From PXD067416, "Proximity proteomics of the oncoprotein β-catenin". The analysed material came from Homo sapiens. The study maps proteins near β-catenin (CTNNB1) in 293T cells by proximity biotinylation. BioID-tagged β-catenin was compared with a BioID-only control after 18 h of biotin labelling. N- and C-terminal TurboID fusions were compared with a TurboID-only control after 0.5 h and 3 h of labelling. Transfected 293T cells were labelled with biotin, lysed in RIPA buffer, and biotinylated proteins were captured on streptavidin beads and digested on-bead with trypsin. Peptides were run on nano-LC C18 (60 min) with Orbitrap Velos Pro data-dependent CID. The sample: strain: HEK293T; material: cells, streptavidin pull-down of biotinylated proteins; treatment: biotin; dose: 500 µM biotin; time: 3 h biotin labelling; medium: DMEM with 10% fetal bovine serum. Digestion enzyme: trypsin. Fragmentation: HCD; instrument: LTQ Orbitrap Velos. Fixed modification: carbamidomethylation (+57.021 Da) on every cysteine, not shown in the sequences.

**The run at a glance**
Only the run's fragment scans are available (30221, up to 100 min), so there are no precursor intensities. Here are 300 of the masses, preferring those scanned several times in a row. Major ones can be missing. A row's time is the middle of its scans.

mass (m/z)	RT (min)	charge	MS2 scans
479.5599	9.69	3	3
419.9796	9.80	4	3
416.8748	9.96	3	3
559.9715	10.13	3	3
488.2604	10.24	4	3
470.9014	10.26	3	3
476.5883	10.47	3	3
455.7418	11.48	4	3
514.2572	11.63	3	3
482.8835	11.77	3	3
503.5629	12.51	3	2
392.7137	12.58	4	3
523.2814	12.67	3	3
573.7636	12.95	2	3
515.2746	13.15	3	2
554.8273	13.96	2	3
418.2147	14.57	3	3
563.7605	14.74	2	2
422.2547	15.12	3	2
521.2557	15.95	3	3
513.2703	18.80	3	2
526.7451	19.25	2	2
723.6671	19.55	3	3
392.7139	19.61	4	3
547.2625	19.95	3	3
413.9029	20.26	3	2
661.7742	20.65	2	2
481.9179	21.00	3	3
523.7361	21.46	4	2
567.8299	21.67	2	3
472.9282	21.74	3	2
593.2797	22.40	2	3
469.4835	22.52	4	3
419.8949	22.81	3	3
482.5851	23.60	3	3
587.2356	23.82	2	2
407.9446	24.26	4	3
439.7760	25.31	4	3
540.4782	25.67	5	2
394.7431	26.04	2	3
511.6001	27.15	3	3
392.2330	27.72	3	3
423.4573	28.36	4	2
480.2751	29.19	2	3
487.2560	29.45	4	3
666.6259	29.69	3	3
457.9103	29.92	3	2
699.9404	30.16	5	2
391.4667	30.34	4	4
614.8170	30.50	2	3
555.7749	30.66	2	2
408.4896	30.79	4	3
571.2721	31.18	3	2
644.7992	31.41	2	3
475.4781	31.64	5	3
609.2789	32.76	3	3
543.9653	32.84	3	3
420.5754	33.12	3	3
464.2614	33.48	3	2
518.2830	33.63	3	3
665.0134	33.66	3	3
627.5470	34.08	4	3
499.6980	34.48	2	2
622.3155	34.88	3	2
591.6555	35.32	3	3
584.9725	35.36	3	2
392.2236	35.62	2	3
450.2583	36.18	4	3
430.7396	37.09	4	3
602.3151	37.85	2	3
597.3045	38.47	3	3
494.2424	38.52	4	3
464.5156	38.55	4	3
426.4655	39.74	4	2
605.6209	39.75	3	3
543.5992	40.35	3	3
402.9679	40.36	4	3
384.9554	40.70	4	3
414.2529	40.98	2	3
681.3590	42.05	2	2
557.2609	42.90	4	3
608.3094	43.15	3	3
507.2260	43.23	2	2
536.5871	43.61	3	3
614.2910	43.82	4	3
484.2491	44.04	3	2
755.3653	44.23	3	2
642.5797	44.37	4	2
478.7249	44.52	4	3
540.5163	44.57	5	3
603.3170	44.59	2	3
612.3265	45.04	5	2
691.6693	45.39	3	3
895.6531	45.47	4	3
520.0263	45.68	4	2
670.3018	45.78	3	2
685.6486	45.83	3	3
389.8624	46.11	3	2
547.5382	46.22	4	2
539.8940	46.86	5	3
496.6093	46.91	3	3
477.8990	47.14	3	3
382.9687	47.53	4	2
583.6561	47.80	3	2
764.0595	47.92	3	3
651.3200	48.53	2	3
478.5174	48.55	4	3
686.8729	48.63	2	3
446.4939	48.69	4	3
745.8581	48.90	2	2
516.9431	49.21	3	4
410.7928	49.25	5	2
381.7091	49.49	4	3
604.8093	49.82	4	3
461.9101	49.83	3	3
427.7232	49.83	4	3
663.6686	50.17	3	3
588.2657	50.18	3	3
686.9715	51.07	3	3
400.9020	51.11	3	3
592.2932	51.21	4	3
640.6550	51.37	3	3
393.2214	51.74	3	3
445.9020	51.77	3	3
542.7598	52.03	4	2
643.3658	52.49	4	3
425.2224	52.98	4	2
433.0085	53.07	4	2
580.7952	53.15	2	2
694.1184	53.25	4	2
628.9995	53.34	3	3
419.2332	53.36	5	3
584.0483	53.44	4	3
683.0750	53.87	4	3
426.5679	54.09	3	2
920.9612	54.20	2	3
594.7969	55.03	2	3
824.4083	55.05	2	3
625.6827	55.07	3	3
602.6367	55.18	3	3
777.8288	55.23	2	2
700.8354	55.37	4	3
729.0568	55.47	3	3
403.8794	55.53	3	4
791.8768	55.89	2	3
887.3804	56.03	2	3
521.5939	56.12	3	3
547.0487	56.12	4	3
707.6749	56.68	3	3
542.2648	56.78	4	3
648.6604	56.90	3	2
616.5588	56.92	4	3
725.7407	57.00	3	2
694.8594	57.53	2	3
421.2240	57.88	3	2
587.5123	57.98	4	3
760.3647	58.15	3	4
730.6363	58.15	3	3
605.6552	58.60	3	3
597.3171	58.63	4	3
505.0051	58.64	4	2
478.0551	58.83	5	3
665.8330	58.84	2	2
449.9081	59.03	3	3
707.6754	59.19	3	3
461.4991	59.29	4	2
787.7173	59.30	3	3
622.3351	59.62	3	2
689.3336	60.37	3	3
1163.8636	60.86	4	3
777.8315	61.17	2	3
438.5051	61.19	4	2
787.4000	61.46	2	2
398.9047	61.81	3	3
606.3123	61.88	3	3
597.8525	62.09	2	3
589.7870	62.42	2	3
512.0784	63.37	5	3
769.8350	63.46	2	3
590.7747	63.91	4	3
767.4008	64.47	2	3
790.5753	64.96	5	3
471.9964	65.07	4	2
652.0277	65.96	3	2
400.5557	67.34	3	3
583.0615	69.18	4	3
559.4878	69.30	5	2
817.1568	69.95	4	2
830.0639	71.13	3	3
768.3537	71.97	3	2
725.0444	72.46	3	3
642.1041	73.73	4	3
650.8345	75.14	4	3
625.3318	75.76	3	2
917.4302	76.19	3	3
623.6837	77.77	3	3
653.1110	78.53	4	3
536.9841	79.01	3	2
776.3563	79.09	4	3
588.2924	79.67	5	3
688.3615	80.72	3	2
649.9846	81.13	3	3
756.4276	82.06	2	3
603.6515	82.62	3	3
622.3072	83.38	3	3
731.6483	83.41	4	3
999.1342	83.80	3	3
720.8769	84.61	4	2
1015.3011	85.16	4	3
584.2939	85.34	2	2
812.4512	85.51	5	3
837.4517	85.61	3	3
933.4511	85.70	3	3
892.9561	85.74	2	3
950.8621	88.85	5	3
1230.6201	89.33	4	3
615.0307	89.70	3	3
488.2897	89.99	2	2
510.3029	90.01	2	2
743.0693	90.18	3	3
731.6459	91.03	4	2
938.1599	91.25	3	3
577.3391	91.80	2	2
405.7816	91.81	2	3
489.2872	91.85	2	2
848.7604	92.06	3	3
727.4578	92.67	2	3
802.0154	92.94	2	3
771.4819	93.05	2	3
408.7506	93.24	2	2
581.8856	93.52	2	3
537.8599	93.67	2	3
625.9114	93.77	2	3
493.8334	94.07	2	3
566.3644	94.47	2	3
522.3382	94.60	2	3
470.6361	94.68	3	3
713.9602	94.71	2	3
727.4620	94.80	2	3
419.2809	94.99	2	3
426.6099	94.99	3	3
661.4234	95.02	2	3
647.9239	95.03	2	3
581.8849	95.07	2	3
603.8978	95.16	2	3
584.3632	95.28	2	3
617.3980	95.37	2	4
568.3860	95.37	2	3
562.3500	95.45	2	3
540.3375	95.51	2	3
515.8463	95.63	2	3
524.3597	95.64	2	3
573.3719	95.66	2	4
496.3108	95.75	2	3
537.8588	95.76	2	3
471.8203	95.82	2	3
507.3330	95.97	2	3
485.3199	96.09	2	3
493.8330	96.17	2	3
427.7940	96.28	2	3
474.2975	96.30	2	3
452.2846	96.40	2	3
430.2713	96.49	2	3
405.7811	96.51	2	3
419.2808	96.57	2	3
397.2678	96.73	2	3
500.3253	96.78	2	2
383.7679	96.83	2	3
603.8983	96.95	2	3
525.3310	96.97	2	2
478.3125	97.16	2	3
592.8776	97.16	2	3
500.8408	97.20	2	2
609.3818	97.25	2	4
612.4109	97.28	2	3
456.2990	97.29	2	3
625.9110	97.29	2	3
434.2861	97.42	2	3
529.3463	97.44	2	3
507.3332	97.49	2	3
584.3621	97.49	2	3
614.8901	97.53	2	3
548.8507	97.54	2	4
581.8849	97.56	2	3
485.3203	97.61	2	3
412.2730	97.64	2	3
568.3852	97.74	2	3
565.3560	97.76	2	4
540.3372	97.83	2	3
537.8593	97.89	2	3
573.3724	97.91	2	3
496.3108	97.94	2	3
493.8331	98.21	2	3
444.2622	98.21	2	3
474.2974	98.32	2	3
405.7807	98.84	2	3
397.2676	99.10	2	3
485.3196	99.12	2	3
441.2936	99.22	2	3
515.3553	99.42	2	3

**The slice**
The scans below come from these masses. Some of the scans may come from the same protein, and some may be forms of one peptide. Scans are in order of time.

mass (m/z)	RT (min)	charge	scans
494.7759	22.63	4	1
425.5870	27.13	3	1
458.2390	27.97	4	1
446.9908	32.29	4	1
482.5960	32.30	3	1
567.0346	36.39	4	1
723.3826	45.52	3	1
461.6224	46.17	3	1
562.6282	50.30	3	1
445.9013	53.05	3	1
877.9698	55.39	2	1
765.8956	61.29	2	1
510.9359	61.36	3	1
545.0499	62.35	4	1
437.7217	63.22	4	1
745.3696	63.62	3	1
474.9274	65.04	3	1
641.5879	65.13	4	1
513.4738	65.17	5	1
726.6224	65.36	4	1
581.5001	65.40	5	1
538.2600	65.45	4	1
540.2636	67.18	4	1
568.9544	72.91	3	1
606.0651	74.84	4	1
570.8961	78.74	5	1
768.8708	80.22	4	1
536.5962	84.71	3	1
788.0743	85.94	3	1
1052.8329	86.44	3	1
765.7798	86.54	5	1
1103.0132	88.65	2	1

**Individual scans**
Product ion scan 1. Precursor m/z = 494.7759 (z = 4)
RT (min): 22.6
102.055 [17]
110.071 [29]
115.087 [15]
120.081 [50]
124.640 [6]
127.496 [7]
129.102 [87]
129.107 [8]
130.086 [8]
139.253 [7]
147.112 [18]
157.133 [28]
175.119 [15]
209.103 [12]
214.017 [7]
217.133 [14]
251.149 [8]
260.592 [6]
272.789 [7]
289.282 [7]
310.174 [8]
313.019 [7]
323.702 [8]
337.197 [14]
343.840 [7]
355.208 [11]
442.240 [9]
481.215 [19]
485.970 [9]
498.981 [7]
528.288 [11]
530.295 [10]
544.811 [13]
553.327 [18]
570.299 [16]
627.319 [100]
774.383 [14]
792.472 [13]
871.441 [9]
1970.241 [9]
Leading candidate: KAHLGTALKANPFGGASHAK 90%
Explained peaks: {"147.112": "y1", "355.208": "y3", "442.240": "y4", "570.299": "y6", "627.319": "y7", "774.383": "y8", "871.441": "y9", "337.197": "b3", "792.472": "b8", "553.327": "b11 2+", "129.102": "y1-H2O", "130.086": "y1-NH3", "217.133": "b4-NH3 2+", "544.811": "b11-NH3 2+", "209.103": "internal AH", "251.149": "internal HL", "110.071": "imm(H)", "120.081": "imm(F)"}

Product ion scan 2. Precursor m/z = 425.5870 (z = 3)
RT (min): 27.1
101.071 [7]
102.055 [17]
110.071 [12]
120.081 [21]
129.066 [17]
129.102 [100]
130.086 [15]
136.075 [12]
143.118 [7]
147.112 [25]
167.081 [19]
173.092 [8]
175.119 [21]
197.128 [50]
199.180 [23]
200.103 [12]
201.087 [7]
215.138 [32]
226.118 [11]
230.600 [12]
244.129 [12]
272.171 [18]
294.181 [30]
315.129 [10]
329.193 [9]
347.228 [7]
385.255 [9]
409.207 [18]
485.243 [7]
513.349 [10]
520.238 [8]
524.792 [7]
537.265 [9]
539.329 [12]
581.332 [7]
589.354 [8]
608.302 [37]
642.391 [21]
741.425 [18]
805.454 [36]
Leading candidate: IIDKYEKIPR 99%
Explained peaks: {"175.119": "y1", "272.171": "y2", "385.255": "y3", "513.349": "y4", "642.391": "y5", "805.454": "y6", "524.792": "y8 2+", "581.332": "y9 2+", "199.180": "a2", "102.055": "imm(E)", "136.075": "imm(Y)"}

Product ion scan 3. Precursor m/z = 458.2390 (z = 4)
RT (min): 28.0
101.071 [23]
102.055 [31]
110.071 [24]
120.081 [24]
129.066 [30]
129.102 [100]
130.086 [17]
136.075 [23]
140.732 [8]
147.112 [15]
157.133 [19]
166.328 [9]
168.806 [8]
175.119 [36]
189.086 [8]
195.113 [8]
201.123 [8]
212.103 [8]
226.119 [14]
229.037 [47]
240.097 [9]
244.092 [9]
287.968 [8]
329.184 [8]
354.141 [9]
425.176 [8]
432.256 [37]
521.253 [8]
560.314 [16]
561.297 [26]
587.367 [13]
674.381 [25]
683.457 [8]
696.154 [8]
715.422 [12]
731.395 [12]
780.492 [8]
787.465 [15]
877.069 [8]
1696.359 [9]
Leading candidate: QQDANKETQLLEKER 90%
Explained peaks: {"175.119": "y1", "432.256": "y3", "561.297": "y4", "674.381": "y5", "787.465": "y6", "329.184": "y5-NH3 2+", "240.097": "b2-NH3", "354.141": "b3-H2O", "425.176": "b4-H2O", "101.071": "a1", "102.055": "imm(E)"}

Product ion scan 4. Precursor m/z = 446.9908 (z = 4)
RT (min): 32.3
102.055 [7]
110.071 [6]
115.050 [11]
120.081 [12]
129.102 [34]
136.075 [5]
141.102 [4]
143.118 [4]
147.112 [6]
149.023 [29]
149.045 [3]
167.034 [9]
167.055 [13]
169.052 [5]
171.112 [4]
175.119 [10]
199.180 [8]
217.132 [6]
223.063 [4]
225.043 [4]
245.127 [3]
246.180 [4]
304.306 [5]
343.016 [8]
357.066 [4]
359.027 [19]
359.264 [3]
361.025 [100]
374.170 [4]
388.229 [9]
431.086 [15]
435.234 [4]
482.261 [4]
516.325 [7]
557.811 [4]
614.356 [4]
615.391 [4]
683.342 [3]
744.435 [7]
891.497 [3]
Leading candidate: GGPAKANSNPFEVKVNR 99%
Explained peaks: {"175.119": "y1", "388.229": "y3", "516.325": "y4", "615.391": "y5", "744.435": "y6", "891.497": "y7", "435.234": "y11 3+", "115.050": "b2", "683.342": "b8", "102.055": "imm(E)", "120.081": "imm(F)"}

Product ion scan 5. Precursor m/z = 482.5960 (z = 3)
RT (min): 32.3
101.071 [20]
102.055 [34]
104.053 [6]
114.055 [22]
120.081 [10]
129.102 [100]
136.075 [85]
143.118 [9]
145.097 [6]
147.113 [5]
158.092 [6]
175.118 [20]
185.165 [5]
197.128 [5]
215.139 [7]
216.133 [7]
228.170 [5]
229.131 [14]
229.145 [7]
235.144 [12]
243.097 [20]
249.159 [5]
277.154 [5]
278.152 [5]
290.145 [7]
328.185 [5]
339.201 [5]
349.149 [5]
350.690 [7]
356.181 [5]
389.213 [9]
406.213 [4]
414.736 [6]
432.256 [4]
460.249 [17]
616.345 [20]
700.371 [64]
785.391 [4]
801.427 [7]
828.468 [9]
Leading candidate: [Acetyl]-AELYVKPGNKER 99%
Explained peaks: {"175.118": "y1", "432.256": "y3", "700.371": "y6", "350.690": "y6 2+", "828.468": "y7", "414.736": "y7 2+", "114.055": "b1", "243.097": "b2", "356.181": "b3", "158.092": "y1-NH3", "328.185": "a3", "228.170": "internal VK", "249.159": "internal LY-CO", "277.154": "internal LY", "102.055": "imm(E)", "136.075": "imm(Y)"}
Further peaks fit a co-eluting peptide: YGQPIQMK [z=2] - y1 147.113, y2 278.152, b3 349.149, y3 406.213, y5 616.345, y7 801.427

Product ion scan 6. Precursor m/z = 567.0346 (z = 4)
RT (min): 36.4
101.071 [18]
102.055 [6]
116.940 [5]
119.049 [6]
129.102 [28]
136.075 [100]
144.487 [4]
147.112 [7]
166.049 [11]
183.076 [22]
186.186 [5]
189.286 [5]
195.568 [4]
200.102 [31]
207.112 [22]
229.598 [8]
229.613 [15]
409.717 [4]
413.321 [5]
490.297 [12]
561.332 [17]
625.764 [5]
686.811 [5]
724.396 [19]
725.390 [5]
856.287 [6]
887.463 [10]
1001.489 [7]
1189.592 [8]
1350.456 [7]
Leading candidate: AQAYQTGKDISTNYYASQKK 90%
Explained peaks: {"147.112": "y1", "490.297": "y4", "561.332": "y5", "724.396": "y6", "887.463": "y7", "1001.489": "y8", "1189.592": "y10", "200.102": "b2", "129.102": "y1-H2O", "183.076": "b2-NH3", "101.071": "imm(Q)", "136.075": "imm(Y)"}

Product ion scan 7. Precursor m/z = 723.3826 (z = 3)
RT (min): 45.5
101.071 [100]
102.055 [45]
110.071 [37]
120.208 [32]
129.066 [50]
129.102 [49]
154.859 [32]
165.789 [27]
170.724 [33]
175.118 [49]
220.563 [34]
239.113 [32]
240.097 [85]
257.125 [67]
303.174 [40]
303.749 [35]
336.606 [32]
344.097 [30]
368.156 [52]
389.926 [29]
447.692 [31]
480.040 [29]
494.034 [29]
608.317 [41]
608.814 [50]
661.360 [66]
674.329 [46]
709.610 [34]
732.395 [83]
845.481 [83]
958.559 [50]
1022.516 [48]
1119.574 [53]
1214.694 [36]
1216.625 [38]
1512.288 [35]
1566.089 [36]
Leading candidate: QQQQIEAQQQLLATKEQR 90%
Explained peaks: {"175.118": "y1", "303.174": "y2", "661.360": "y5", "732.395": "y6", "845.481": "y7", "958.559": "y8", "1214.694": "y10", "257.125": "b2", "239.113": "b2-H2O", "240.097": "b2-NH3", "368.156": "b3-NH3", "608.317": "b5-H2O", "101.071": "a1", "102.055": "imm(E)"}

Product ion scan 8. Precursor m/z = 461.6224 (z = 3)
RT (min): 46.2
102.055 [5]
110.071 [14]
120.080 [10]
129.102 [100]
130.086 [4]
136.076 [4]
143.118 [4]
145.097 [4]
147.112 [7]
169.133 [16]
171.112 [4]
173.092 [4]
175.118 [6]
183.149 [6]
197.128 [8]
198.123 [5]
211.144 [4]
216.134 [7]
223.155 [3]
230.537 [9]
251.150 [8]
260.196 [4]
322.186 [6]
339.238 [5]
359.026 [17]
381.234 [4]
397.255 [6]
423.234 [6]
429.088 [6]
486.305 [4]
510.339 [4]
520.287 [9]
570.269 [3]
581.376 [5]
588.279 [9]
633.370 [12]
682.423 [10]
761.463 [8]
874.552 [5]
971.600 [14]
Leading candidate: SKPVPLKLFTPR 98%
Explained peaks: {"175.118": "y1", "520.287": "y4", "633.370": "y5", "761.463": "y6", "381.234": "y6 2+", "874.552": "y7", "971.600": "y8", "486.305": "y8 2+", "216.134": "b2", "198.123": "b2-H2O", "339.238": "internal PLK", "120.080": "imm(F)"}
Further peaks fit a co-eluting peptide: CKELGITALHIK [z=3] - y1 147.112, y2 260.196, y3 397.255, y4 510.339, y5 581.376, b5 588.279, y6 682.423

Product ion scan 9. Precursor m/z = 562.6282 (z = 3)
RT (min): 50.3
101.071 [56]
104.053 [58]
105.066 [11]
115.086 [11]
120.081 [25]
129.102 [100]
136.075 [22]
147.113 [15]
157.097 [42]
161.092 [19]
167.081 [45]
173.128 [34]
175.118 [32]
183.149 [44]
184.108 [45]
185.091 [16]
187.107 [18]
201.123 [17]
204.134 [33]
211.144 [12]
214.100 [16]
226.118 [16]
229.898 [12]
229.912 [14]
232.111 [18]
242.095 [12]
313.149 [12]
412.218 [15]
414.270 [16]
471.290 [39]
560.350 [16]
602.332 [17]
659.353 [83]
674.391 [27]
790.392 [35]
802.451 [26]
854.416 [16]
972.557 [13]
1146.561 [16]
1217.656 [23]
Leading candidate: [Gln->pyro-Glu]-QM[Oxidation]PLSSAGLQNSVAKR 90%
Explained peaks: {"175.118": "y1", "560.350": "y5", "674.391": "y6", "802.451": "y7", "972.557": "y9", "1217.656": "y12", "101.071": "imm(Q)", "104.053": "imm(M)"}
Further peaks fit a co-eluting peptide: SPQVKPASTMGMGPLGK [z=3] - y1 147.113, b2 185.091, y2 204.134, b3 313.149, b4 412.218, y4 414.270, y5 471.290, y6 602.332, y7 659.353, y8 790.392, y12 1146.561

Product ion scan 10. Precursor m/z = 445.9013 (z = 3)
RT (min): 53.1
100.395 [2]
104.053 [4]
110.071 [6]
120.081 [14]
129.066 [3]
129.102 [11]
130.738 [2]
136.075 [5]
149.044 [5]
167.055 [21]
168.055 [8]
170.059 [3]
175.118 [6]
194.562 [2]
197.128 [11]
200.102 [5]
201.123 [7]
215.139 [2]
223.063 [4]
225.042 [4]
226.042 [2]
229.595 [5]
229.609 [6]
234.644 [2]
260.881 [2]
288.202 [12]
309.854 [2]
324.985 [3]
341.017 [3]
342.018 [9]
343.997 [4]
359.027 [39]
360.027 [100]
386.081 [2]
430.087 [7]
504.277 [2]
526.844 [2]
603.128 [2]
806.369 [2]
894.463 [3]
Leading candidate: QEAILNYESLR 90%
Explained peaks: {"175.118": "y1", "288.202": "y2", "504.277": "y4", "894.463": "y7", "136.075": "imm(Y)"}

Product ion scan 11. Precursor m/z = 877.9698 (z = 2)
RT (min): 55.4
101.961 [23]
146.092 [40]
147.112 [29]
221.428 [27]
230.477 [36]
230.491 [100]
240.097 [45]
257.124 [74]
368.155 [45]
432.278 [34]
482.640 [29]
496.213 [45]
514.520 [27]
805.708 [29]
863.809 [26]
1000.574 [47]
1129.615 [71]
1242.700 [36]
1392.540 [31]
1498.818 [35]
Leading candidate: QQQQIEAQQQLLATK 90%
Explained peaks: {"147.112": "y1", "432.278": "y4", "1000.574": "y9", "1129.615": "y10", "1242.700": "y11", "1498.818": "y13", "257.124": "b2", "240.097": "b2-NH3", "368.155": "b3-NH3", "496.213": "b4-NH3"}

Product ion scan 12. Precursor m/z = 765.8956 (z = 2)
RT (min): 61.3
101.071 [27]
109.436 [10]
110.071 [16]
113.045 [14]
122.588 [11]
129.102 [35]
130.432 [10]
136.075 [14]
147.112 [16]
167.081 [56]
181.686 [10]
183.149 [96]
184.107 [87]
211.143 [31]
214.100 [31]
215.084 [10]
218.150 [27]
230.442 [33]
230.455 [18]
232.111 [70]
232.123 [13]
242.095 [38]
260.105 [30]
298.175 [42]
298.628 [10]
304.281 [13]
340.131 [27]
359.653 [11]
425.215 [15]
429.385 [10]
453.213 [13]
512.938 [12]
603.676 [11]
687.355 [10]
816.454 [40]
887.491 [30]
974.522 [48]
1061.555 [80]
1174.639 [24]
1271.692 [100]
Leading candidate: QMPLSSAGLQNSVAK 90%
Explained peaks: {"147.112": "y1", "218.150": "y2", "816.454": "y8", "887.491": "y9", "974.522": "y10", "1061.555": "y11", "1174.639": "y12", "1271.692": "y13", "260.105": "b2", "129.102": "y1-H2O", "242.095": "b2-H2O", "340.131": "b3-NH3", "453.213": "b4-NH3", "101.071": "a1", "232.111": "a2", "183.149": "internal PL-CO", "211.143": "internal PL", "298.175": "internal PLS"}

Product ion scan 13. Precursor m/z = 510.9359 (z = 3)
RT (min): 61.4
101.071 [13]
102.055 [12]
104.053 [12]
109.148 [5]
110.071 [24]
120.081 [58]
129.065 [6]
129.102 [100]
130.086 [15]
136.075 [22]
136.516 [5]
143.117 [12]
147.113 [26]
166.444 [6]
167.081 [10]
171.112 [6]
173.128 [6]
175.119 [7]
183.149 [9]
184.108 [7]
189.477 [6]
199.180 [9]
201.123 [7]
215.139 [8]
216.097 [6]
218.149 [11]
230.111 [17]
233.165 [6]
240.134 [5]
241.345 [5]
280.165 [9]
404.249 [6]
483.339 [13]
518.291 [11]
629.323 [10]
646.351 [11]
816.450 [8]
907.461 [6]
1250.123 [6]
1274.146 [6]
Same neutral mass as scan 12, in a different charge state and at about the same time. The peaks in common include scan 12's y1, y2 and y8.
Leading candidate: QMPLSSAGLQNSVAK 90%
Explained peaks: {"147.113": "y1", "218.149": "y2", "404.249": "y4", "518.291": "y5", "646.351": "y6", "816.450": "y8", "129.102": "y1-H2O", "130.086": "y1-NH3", "201.123": "y2-NH3", "629.323": "y6-NH3", "101.071": "a1", "216.097": "internal SAG", "104.053": "imm(M)"}

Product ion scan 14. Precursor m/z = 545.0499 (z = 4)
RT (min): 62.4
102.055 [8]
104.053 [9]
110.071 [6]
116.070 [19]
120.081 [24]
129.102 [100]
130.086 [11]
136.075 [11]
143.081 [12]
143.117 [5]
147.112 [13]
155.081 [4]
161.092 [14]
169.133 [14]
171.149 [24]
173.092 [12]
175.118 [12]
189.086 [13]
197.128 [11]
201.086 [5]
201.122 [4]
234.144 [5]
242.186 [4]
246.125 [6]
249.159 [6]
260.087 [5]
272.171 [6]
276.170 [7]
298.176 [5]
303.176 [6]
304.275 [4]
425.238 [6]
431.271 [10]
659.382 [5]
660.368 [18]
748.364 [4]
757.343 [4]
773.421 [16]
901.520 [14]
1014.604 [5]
Leading candidate: STFKPVIDGSMLKNDIKQR 99%
Explained peaks: {"175.118": "y1", "303.176": "y2", "431.271": "y3", "659.382": "y5", "773.421": "y6", "901.520": "y7", "1014.604": "y8", "189.086": "b2", "660.368": "b6", "161.092": "a2", "260.087": "internal DGS", "425.238": "internal PVID", "104.053": "imm(M)", "120.081": "imm(F)"}

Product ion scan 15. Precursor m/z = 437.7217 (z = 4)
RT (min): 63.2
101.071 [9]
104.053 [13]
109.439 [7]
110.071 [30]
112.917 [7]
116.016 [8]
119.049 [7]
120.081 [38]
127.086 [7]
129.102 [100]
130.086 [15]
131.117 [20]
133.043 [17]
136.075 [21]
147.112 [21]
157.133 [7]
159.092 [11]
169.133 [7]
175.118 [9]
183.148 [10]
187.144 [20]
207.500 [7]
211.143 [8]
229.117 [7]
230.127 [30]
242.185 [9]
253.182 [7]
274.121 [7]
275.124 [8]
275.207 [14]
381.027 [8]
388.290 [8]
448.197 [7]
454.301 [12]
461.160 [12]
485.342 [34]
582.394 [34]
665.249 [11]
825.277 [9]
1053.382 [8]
Leading candidate: LCYHFGCLDPPLKK 90%
Explained peaks: {"147.112": "y1", "275.207": "y2", "388.290": "y3", "485.342": "y4", "582.394": "y5", "274.121": "b2", "129.102": "y1-H2O", "130.086": "y1-NH3", "448.197": "internal YHF", "461.160": "internal CYH", "110.071": "imm(H)", "120.081": "imm(F)", "133.043": "imm(C(cam))", "136.075": "imm(Y)"}

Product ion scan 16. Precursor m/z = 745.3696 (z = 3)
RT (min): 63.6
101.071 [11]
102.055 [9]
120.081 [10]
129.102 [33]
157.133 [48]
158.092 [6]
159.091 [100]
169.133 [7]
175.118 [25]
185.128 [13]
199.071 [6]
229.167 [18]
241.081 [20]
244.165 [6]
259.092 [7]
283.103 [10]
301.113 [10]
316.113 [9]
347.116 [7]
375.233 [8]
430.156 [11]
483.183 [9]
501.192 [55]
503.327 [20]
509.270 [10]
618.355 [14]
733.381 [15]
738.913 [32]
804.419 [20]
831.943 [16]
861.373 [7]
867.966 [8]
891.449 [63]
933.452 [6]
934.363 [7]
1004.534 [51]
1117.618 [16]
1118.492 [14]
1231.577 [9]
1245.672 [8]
Leading candidate: [Acetyl]-SEGNAAGEPSTPGGPRPLLTGAR 90%
Explained peaks: {"175.118": "y1", "738.913": "y15 2+", "831.943": "y17 2+", "259.092": "b2", "316.113": "b3", "430.156": "b4", "501.192": "b5", "158.092": "y1-NH3", "241.081": "b2-H2O", "483.183": "b5-H2O", "102.055": "a1", "283.103": "internal EGN-H2O", "301.113": "internal EGN"}

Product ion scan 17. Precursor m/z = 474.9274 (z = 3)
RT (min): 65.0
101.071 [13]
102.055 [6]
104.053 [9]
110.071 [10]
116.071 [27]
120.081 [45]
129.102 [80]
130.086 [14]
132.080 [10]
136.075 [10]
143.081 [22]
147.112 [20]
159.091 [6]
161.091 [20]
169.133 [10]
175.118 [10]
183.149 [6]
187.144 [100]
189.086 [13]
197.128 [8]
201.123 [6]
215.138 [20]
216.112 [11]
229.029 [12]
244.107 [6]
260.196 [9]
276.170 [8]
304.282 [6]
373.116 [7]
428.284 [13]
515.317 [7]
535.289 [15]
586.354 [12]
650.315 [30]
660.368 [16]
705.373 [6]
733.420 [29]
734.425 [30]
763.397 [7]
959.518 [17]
Against scan 14, the neutral mass is about 754.41 Da lighter. Recurring here: scan 14's b2 and b6. Shifted by that mass: that scan's y7 to 147.112 (y1 here), y8 to 260.196 (y2 here).
Leading candidate: STFKPVIDGSMLK 99%
Explained peaks: {"147.112": "y1", "260.196": "y2", "535.289": "y5", "650.315": "y6", "763.397": "y7", "959.518": "y9", "189.086": "b2", "660.368": "b6", "129.102": "y1-H2O", "130.086": "y1-NH3", "161.091": "a2", "104.053": "imm(M)", "120.081": "imm(F)"}

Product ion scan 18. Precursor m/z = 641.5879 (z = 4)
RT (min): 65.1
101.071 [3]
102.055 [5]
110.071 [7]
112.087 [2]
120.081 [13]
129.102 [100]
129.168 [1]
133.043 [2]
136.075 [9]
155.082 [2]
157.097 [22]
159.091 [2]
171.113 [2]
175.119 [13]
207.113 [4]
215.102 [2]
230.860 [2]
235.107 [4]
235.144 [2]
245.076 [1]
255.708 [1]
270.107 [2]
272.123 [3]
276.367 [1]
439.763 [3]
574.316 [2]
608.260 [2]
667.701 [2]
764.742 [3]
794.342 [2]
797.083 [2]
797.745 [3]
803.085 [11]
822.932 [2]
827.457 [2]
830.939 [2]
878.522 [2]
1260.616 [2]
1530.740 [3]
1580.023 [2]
Leading candidate: GVDGSFLARPSKSNPGDFTLSVRR 90%
Explained peaks: {"175.119": "y1", "878.522": "y7", "439.763": "y7 2+", "574.316": "y10 2+", "830.939": "y15 2+", "667.701": "y18 3+", "764.742": "y21 3+", "803.085": "y22 3+", "157.097": "b2", "272.123": "b3", "797.083": "b23 3+", "129.102": "a2", "155.082": "internal PG", "207.113": "internal SF-CO", "215.102": "internal VD", "235.107": "internal SF", "270.107": "internal PGD", "112.087": "imm(R-NH3)", "120.081": "imm(F)"}

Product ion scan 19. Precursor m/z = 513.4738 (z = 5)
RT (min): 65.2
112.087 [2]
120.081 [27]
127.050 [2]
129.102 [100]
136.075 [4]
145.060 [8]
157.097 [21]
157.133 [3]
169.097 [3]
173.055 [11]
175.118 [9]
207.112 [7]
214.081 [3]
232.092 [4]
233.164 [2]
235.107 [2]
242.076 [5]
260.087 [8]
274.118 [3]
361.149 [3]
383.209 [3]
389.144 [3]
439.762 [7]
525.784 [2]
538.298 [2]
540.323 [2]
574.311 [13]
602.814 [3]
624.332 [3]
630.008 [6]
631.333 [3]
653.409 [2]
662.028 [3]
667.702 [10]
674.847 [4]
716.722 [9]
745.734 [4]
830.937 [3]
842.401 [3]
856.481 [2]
The same neutral mass as scan 18, at another charge and at about the same time. Recurring here: scan 18's b2, y1, y7 2+, y10 2+, y15 2+ and y18 3+.
Leading candidate: GVDGSFLARPSKSNPGDFTLSVRR 99%
Explained peaks: {"175.118": "y1", "439.762": "y7 2+", "525.784": "y9 2+", "574.311": "y10 2+", "383.209": "y10 3+", "631.333": "y11 2+", "674.847": "y12 2+", "830.937": "y15 2+", "630.008": "y17 3+", "667.702": "y18 3+", "716.722": "y19 3+", "745.734": "y20 3+", "157.097": "b2", "129.102": "a2", "127.050": "internal GS-H2O", "145.060": "internal GS", "173.055": "internal DG", "207.112": "internal SF-CO", "235.107": "internal SF", "242.076": "internal DGS-H2O", "260.087": "internal DGS", "112.087": "imm(R-NH3)", "120.081": "imm(F)"}

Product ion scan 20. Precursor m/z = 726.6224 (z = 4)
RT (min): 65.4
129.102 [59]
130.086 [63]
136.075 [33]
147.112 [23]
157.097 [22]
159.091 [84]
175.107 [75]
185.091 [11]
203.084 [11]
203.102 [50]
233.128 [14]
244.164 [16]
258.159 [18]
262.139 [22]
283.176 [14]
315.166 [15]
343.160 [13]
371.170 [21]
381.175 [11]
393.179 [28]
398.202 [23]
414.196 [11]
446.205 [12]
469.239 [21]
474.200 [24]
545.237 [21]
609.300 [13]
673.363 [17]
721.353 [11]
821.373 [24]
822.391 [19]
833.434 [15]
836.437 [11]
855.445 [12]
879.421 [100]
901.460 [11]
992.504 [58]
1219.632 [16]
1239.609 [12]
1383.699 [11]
Leading candidate: TTWVTKHAAENPGKYNILGTNTIMDK 90%
Explained peaks: {"147.112": "y1", "262.139": "y2", "393.179": "y3", "721.353": "y6", "879.421": "y8", "992.504": "y9", "1219.632": "y11", "203.102": "b2", "1239.609": "b11", "129.102": "y1-H2O", "130.086": "y1-NH3", "185.091": "b2-H2O", "371.170": "b3-H2O", "836.437": "b7-H2O", "175.107": "a2", "283.176": "internal PGK", "673.363": "internal PGKYNI", "136.075": "imm(Y)", "159.091": "imm(W)"}

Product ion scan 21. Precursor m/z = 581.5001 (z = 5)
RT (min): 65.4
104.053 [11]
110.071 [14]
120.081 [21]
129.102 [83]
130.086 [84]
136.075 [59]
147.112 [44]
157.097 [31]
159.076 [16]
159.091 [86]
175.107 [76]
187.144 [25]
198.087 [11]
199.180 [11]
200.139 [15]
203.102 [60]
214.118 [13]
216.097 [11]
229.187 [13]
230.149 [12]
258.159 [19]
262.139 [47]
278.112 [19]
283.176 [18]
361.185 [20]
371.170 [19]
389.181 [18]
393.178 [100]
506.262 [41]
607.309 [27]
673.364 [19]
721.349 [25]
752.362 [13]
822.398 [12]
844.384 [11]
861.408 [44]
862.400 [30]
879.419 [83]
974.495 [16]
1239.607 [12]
Same neutral mass as scan 20, in a different charge state and at about the same time. Shared peaks include that scan's b2, b11, y1, y2, y3, y6 and y8.
Leading candidate: TTWVTKHAAENPGKYNILGTNTIMDK 90%
Explained peaks: {"147.112": "y1", "262.139": "y2", "393.178": "y3", "506.262": "y4", "607.309": "y5", "721.349": "y6", "822.398": "y7", "879.419": "y8", "203.102": "b2", "389.181": "b3", "1239.607": "b11", "129.102": "y1-H2O", "130.086": "y1-NH3", "861.408": "y8-H2O", "862.400": "y8-NH3", "974.495": "y9-H2O", "371.170": "b3-H2O", "175.107": "a2", "159.076": "internal GT", "198.087": "internal TN-H2O", "216.097": "internal TN", "230.149": "internal TK", "278.112": "internal YN", "283.176": "internal PGK", "673.364": "internal PGKYNI", "104.053": "imm(M)", "110.071": "imm(H)", "136.075": "imm(Y)", "159.091": "imm(W)"}

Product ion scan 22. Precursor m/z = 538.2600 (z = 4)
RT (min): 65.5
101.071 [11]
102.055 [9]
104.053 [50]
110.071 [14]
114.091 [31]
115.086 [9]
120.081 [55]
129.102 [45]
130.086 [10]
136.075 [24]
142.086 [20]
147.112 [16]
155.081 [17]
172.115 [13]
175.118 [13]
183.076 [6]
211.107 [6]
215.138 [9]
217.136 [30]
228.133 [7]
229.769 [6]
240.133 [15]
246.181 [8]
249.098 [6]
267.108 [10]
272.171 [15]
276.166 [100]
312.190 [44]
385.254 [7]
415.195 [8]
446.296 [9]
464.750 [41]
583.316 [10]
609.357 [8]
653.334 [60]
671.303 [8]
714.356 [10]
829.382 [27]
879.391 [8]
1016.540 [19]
Leading candidate: MLEKDDFLDDPGLRNDTR 60%
Explained peaks: {"175.118": "y1", "276.166": "y2", "464.750": "y8 2+", "879.391": "b7", "217.136": "a2", "653.334": "internal PGLRND", "102.055": "imm(E)", "104.053": "imm(M)", "120.081": "imm(F)"}

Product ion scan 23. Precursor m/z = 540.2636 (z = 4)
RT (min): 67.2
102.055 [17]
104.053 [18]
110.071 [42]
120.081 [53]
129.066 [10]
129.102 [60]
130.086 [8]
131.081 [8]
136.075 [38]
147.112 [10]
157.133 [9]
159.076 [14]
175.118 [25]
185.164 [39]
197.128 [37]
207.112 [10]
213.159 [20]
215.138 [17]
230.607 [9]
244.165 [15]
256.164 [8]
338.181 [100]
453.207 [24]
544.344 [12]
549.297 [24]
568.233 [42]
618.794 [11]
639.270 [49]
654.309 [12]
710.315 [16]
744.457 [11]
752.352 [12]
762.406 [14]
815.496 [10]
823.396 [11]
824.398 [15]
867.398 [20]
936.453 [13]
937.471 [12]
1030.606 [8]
Leading candidate: ASFKGCTALHYAVLADDYR 99%
Explained peaks: {"175.118": "y1", "338.181": "y2", "453.207": "y3", "568.233": "y4", "639.270": "y5", "159.076": "b2", "936.453": "b9", "618.794": "b11 2+", "654.309": "b12 2+", "131.081": "a2", "185.164": "internal VL-CO", "213.159": "internal VL", "110.071": "imm(H)", "120.081": "imm(F)", "136.075": "imm(Y)"}

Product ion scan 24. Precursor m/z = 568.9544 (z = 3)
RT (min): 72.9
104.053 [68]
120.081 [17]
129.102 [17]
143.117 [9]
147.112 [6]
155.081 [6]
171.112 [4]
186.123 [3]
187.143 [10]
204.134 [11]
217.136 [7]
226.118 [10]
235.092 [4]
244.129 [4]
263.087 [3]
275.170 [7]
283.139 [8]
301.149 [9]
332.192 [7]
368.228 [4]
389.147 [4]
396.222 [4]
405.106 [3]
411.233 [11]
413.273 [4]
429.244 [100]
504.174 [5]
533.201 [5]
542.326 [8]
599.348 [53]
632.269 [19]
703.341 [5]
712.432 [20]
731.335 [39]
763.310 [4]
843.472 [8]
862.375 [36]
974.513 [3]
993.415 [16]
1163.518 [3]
Leading candidate: KDCEVVMMIGLPGAGK 99%
Explained peaks: {"147.112": "y1", "204.134": "y2", "275.170": "y3", "332.192": "y4", "429.244": "y5", "542.326": "y6", "599.348": "y7", "712.432": "y8", "843.472": "y9", "974.513": "y10", "244.129": "b2", "533.201": "b4", "632.269": "b5", "731.335": "b6", "862.375": "b7", "993.415": "b8", "1163.518": "b10", "129.102": "y1-H2O", "186.123": "y2-H2O", "226.118": "b2-H2O", "703.341": "a6", "143.117": "internal IG-CO", "155.081": "internal PG", "171.112": "internal IG", "235.092": "internal MM-CO", "263.087": "internal MM", "283.139": "internal PGAG", "389.147": "internal CEV", "405.106": "internal DCE", "504.174": "internal DCEV", "104.053": "imm(M)"}

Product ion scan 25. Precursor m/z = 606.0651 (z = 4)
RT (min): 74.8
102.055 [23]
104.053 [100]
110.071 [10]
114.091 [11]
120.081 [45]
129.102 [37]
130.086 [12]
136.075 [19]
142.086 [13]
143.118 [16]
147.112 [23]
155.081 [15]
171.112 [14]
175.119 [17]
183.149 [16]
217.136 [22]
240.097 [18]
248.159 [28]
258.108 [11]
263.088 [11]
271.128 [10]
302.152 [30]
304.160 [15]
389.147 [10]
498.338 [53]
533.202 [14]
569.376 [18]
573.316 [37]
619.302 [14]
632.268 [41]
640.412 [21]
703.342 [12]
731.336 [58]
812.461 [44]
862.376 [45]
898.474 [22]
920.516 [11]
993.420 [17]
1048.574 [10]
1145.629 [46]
Against scan 24, the neutral mass is about 716.39 Da heavier. The peaks in common include scan 24's b4, b5, b6, b7, b8 and y1. Shifted by that mass: scan 24's y2 to 920.516 (y8 here), y4 to 1048.574 (y10 here), y5 to 1145.629 (y11 here).
Leading candidate: KDCEVVMMIGLPGAGKTTWVTK 90%
Explained peaks: {"147.112": "y1", "248.159": "y2", "920.516": "y8", "1048.574": "y10", "1145.629": "y11", "573.316": "y11 2+", "533.202": "b4", "632.268": "b5", "731.336": "b6", "862.376": "b7", "993.420": "b8", "129.102": "y1-H2O", "130.086": "y1-NH3", "703.342": "a6", "143.118": "internal IG-CO", "155.081": "internal PG", "171.112": "internal IG", "263.088": "internal MM", "302.152": "internal MIG", "389.147": "internal CEV", "102.055": "imm(E)", "104.053": "imm(M)"}

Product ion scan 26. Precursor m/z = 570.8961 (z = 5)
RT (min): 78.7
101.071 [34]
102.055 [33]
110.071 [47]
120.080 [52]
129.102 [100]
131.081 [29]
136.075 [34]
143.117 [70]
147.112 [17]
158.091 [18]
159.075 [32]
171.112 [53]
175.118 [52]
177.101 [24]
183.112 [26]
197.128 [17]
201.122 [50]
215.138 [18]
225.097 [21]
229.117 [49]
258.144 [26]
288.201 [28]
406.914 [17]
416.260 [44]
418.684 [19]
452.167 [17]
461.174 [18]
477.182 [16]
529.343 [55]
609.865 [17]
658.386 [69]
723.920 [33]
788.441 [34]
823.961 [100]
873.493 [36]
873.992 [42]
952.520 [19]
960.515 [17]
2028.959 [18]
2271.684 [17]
Leading candidate: IDSHHDNQSAVAELDRLYKELQLR 99%
Explained peaks: {"175.118": "y1", "288.201": "y2", "416.260": "y3", "529.343": "y4", "658.386": "y5", "609.865": "y9 2+", "406.914": "y9 3+", "723.920": "y11 2+", "788.441": "y12 2+", "823.961": "y13 2+", "873.493": "y14 2+", "952.520": "y16 2+", "229.117": "b2", "158.091": "y1-NH3", "201.122": "a2", "131.081": "internal SA-CO", "143.117": "internal AV-CO", "159.075": "internal SA", "171.112": "internal AV", "225.097": "internal SH", "258.144": "internal KE", "477.182": "internal DSHH", "101.071": "imm(Q)", "102.055": "imm(E)", "110.071": "imm(H)", "136.075": "imm(Y)", "873.992": "y14 2+ M+1"}

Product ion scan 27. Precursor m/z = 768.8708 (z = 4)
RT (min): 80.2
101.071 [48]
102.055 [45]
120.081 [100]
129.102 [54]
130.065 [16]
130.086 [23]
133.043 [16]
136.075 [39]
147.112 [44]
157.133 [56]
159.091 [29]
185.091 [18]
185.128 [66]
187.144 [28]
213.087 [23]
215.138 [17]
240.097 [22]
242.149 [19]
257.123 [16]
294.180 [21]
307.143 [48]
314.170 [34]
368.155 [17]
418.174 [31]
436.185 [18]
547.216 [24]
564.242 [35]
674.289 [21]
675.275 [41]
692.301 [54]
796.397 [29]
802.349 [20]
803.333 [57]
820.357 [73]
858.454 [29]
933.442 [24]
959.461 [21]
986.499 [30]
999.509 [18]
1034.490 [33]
Leading candidate: LAETTDKVKQGFWEEFETLQQQECK 90%
Explained peaks: {"147.112": "y1", "307.143": "y2", "436.185": "y3", "564.242": "y4", "692.301": "y5", "820.357": "y6", "933.442": "y7", "1034.490": "y8", "185.128": "b2", "314.170": "b3", "858.454": "b8", "129.102": "y1-H2O", "130.086": "y1-NH3", "418.174": "y3-H2O", "547.216": "y4-NH3", "674.289": "y5-H2O", "675.275": "y5-NH3", "802.349": "y6-H2O", "803.333": "y6-NH3", "157.133": "a2", "187.144": "internal TL-CO", "215.138": "internal TL", "242.149": "internal LQ", "257.123": "internal QQ", "101.071": "imm(Q)", "102.055": "imm(E)", "120.081": "imm(F)", "133.043": "imm(C(cam))", "159.091": "imm(W)"}

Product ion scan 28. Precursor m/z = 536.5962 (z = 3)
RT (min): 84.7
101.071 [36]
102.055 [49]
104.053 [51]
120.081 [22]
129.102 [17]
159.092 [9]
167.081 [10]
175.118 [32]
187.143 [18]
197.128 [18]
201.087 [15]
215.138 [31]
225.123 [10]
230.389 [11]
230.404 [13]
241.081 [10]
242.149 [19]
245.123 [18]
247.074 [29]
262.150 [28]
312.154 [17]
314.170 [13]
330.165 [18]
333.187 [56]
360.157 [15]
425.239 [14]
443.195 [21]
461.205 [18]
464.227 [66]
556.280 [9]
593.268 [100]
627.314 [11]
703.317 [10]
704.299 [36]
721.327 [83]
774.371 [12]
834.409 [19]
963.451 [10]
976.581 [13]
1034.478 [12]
Leading candidate: MDLTLAELQEMASR 99%
Explained peaks: {"175.118": "y1", "262.150": "y2", "333.187": "y3", "464.227": "y4", "593.268": "y5", "721.327": "y6", "834.409": "y7", "963.451": "y8", "247.074": "b2", "360.157": "b3", "461.205": "b4", "774.371": "b7", "245.123": "y2-NH3", "703.317": "y6-H2O", "704.299": "y6-NH3", "443.195": "b4-H2O", "556.280": "b5-H2O", "627.314": "b6-H2O", "187.143": "internal LT-CO", "197.128": "internal LT-H2O", "201.087": "internal AE", "215.138": "internal LT", "242.149": "internal LQ", "312.154": "internal DLT-H2O", "314.170": "internal LAE", "330.165": "internal DLT", "101.071": "imm(Q)", "102.055": "imm(E)", "104.053": "imm(M)"}

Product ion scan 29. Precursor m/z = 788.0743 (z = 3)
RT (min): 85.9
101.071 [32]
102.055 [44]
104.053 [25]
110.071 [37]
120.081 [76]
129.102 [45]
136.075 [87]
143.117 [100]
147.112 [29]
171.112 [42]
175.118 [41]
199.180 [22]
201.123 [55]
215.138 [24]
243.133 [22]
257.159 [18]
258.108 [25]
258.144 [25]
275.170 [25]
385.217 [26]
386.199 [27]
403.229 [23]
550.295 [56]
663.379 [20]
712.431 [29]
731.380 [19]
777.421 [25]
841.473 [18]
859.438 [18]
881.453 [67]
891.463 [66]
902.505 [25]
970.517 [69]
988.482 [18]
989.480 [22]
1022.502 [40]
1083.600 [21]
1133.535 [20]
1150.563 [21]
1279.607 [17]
Leading candidate: LSNGKLVEEIEQMNNLFQQK 99%
Explained peaks: {"147.112": "y1", "275.170": "y2", "403.229": "y3", "550.295": "y4", "663.379": "y5", "777.421": "y6", "891.463": "y7", "1022.502": "y8", "1150.563": "y9", "1279.607": "y10", "201.123": "b2", "712.431": "b7", "841.473": "b8", "970.517": "b9", "1083.600": "b10", "129.102": "y1-H2O", "257.159": "y2-H2O", "258.144": "y2-NH3", "385.217": "y3-H2O", "386.199": "y3-NH3", "1133.535": "y9-NH3", "215.138": "internal EI-CO", "243.133": "internal EI", "258.108": "internal EQ", "101.071": "imm(Q)", "102.055": "imm(E)", "104.053": "imm(M)", "120.081": "imm(F)"}

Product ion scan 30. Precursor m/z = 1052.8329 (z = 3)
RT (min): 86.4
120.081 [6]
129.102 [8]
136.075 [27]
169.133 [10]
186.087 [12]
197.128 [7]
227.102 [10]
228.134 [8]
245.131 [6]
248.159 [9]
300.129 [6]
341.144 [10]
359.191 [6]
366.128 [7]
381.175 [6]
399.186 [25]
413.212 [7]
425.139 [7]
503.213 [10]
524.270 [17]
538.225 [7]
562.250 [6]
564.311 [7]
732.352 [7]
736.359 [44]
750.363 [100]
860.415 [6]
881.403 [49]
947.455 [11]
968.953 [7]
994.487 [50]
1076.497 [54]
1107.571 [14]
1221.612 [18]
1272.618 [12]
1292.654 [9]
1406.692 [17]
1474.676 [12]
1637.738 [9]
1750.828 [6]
Leading candidate: VVLHDGDPNEPVSDYINANIIMPEFETK 90%
Explained peaks: {"248.159": "y2", "524.270": "y4", "750.363": "y6", "881.403": "y7", "994.487": "y8", "1107.571": "y9", "1221.612": "y10", "1292.654": "y11", "1406.692": "y12", "564.311": "b5", "736.359": "b7", "947.455": "b9", "1076.497": "b10", "1272.618": "b12", "1474.676": "b14", "1637.738": "b15", "1750.828": "b16", "129.102": "y1-H2O", "359.191": "y3-H2O", "732.352": "y6-H2O", "169.133": "internal PV-CO", "186.087": "internal NA", "197.128": "internal PV", "227.102": "internal EP", "228.134": "internal IN", "245.131": "internal IM", "300.129": "internal NAN", "341.144": "internal PNE", "366.128": "internal SDY", "399.186": "internal PVSD", "413.212": "internal INAN", "425.139": "internal HDGD", "503.213": "internal PEFE", "562.250": "internal PVSDY", "120.081": "imm(F)", "136.075": "imm(Y)"}

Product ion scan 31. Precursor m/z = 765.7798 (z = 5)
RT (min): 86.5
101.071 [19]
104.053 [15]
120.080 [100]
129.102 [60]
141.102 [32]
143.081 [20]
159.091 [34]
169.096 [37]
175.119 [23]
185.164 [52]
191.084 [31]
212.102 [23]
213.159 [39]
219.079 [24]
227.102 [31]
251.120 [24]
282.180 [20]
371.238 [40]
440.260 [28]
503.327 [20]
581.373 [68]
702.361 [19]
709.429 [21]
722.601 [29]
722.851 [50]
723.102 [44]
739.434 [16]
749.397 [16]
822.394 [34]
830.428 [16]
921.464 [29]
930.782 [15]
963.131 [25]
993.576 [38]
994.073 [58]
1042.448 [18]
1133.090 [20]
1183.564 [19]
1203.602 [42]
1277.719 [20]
Leading candidate: FMVQTIFAPPNTSDMEAVWKEAKPDELMDSKLR 60%
Explained peaks: {"175.119": "y1", "503.327": "y4", "749.397": "y6", "1203.602": "y10", "830.428": "y14 2+", "930.782": "y24 3+", "963.131": "y25 3+", "702.361": "b6-H2O", "251.120": "a2", "101.071": "imm(Q)", "104.053": "imm(M)", "120.080": "imm(F)", "159.091": "imm(W)"}

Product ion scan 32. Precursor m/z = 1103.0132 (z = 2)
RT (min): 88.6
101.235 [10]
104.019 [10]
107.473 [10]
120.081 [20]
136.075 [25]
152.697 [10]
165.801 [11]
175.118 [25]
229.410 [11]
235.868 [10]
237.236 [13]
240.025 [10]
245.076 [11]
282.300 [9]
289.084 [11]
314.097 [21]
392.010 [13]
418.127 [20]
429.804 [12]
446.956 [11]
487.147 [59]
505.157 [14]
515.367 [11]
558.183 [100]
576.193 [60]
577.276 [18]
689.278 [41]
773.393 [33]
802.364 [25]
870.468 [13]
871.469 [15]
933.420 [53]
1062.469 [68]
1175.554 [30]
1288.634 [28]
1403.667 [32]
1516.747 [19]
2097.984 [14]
Leading candidate: [Acetyl]-MDESALLDLLECPVCLER 99%
Explained peaks: {"175.118": "y1", "577.276": "y4", "773.393": "y6", "933.420": "y7", "1062.469": "y8", "1175.554": "y9", "1288.634": "y10", "1403.667": "y11", "1516.747": "y12", "289.084": "b2", "418.127": "b3", "505.157": "b4", "576.193": "b5", "689.278": "b6", "802.364": "b7", "487.147": "b4-H2O", "558.183": "b5-H2O", "245.076": "internal DE"}

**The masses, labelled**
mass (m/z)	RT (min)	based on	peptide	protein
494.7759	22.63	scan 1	KAHLGTALKANPFGGASHAK	RPS23
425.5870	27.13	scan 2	IIDKYEKIPR	NOC3L
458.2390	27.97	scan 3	QQDANKETQLLEKER	MAP7D3
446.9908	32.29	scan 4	GGPAKANSNPFEVKVNR	NOP14
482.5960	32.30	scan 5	[Acetyl]-AELYVKPGNKER	SRA1
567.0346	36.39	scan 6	AQAYQTGKDISTNYYASQKK	HSP90B1
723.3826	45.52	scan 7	QQQQIEAQQQLLATKEQR	TP53BP2
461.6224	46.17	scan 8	SKPVPLKLFTPR	NOP14
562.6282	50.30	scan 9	[Gln->pyro-Glu]-QM[Oxidation]PLSSAGLQNSVAKR	MAP7D3
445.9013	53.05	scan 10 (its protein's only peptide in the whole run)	QEAILNYESLR	GCC2 (rests on one peptide)
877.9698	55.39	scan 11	QQQQIEAQQQLLATK	TP53BP2
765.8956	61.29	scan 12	QMPLSSAGLQNSVAK	MAP7D3
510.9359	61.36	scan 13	QMPLSSAGLQNSVAK	MAP7D3
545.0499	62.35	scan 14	STFKPVIDGSMLKNDIKQR	MAP7D3
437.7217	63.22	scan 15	LCYHFGCLDPPLKK	PHF14
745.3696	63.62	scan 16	[Acetyl]-SEGNAAGEPSTPGGPRPLLTGAR	POLR3D
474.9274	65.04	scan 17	STFKPVIDGSMLK	MAP7D3
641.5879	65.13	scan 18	GVDGSFLARPSKSNPGDFTLSVRR	PTPN11
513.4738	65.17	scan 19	GVDGSFLARPSKSNPGDFTLSVRR	PTPN11
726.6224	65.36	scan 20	TTWVTKHAAENPGKYNILGTNTIMDK	HNRNPU
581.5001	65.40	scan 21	TTWVTKHAAENPGKYNILGTNTIMDK	HNRNPU
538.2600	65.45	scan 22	MLEKDDFLDDPGLRNDTR (uncertain)	POLR3D, if the peptide is right
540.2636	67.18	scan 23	ASFKGCTALHYAVLADDYR	CLPB
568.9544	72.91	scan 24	KDCEVVMMIGLPGAGK	HNRNPU
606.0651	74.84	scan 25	KDCEVVMMIGLPGAGKTTWVTK	HNRNPU
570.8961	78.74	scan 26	IDSHHDNQSAVAELDRLYKELQLR	TP53BP2
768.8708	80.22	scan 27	LAETTDKVKQGFWEEFETLQQQECK	PTPN11
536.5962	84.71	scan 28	MDLTLAELQEMASR	TP53BP2
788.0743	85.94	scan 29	LSNGKLVEEIEQMNNLFQQK	TP53BP2
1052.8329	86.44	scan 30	VVLHDGDPNEPVSDYINANIIMPEFETK	PTPN11
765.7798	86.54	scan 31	FMVQTIFAPPNTSDMEAVWKEAKPDELMDSKLR (uncertain)	VAPA, if the peptide is right
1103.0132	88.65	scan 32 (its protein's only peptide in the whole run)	[Acetyl]-MDESALLDLLECPVCLER	SH3RF1 (rests on one peptide)

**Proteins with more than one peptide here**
- Scans 3, 9, 12, 13, 14 and 17: 5 peptides of MAP7 domain-containing protein 3 (MAP7D3, Q8IWC1). These scans cover residues 52-70, 82-96 and 199-214 of its 876 residues.
- Scans 4 and 8: 2 peptides of Nucleolar protein 14 (NOP14, P78316). These scans cover residues 22-38 and 758-769 of its 857 residues.
- Scans 7, 11, 26, 28 and 29: 5 peptides of Apoptosis-stimulating of p53 protein 2 (TP53BP2, Q13625). These scans cover residues 124-155, 205-224 and 250-273 of its 1128 residues.
- Scans 18, 19, 27 and 30: 3 peptides of Tyrosine-protein phosphatase non-receptor type 11 (PTPN11, Q06124). These scans cover residues 24-47, 236-260 and 290-317 of its 593 residues.
- Scans 20, 21, 24 and 25: 3 peptides of Heterogeneous nuclear ribonucleoprotein U (HNRNPU, Q00839). These scans cover residues 495-536 of its 825 residues.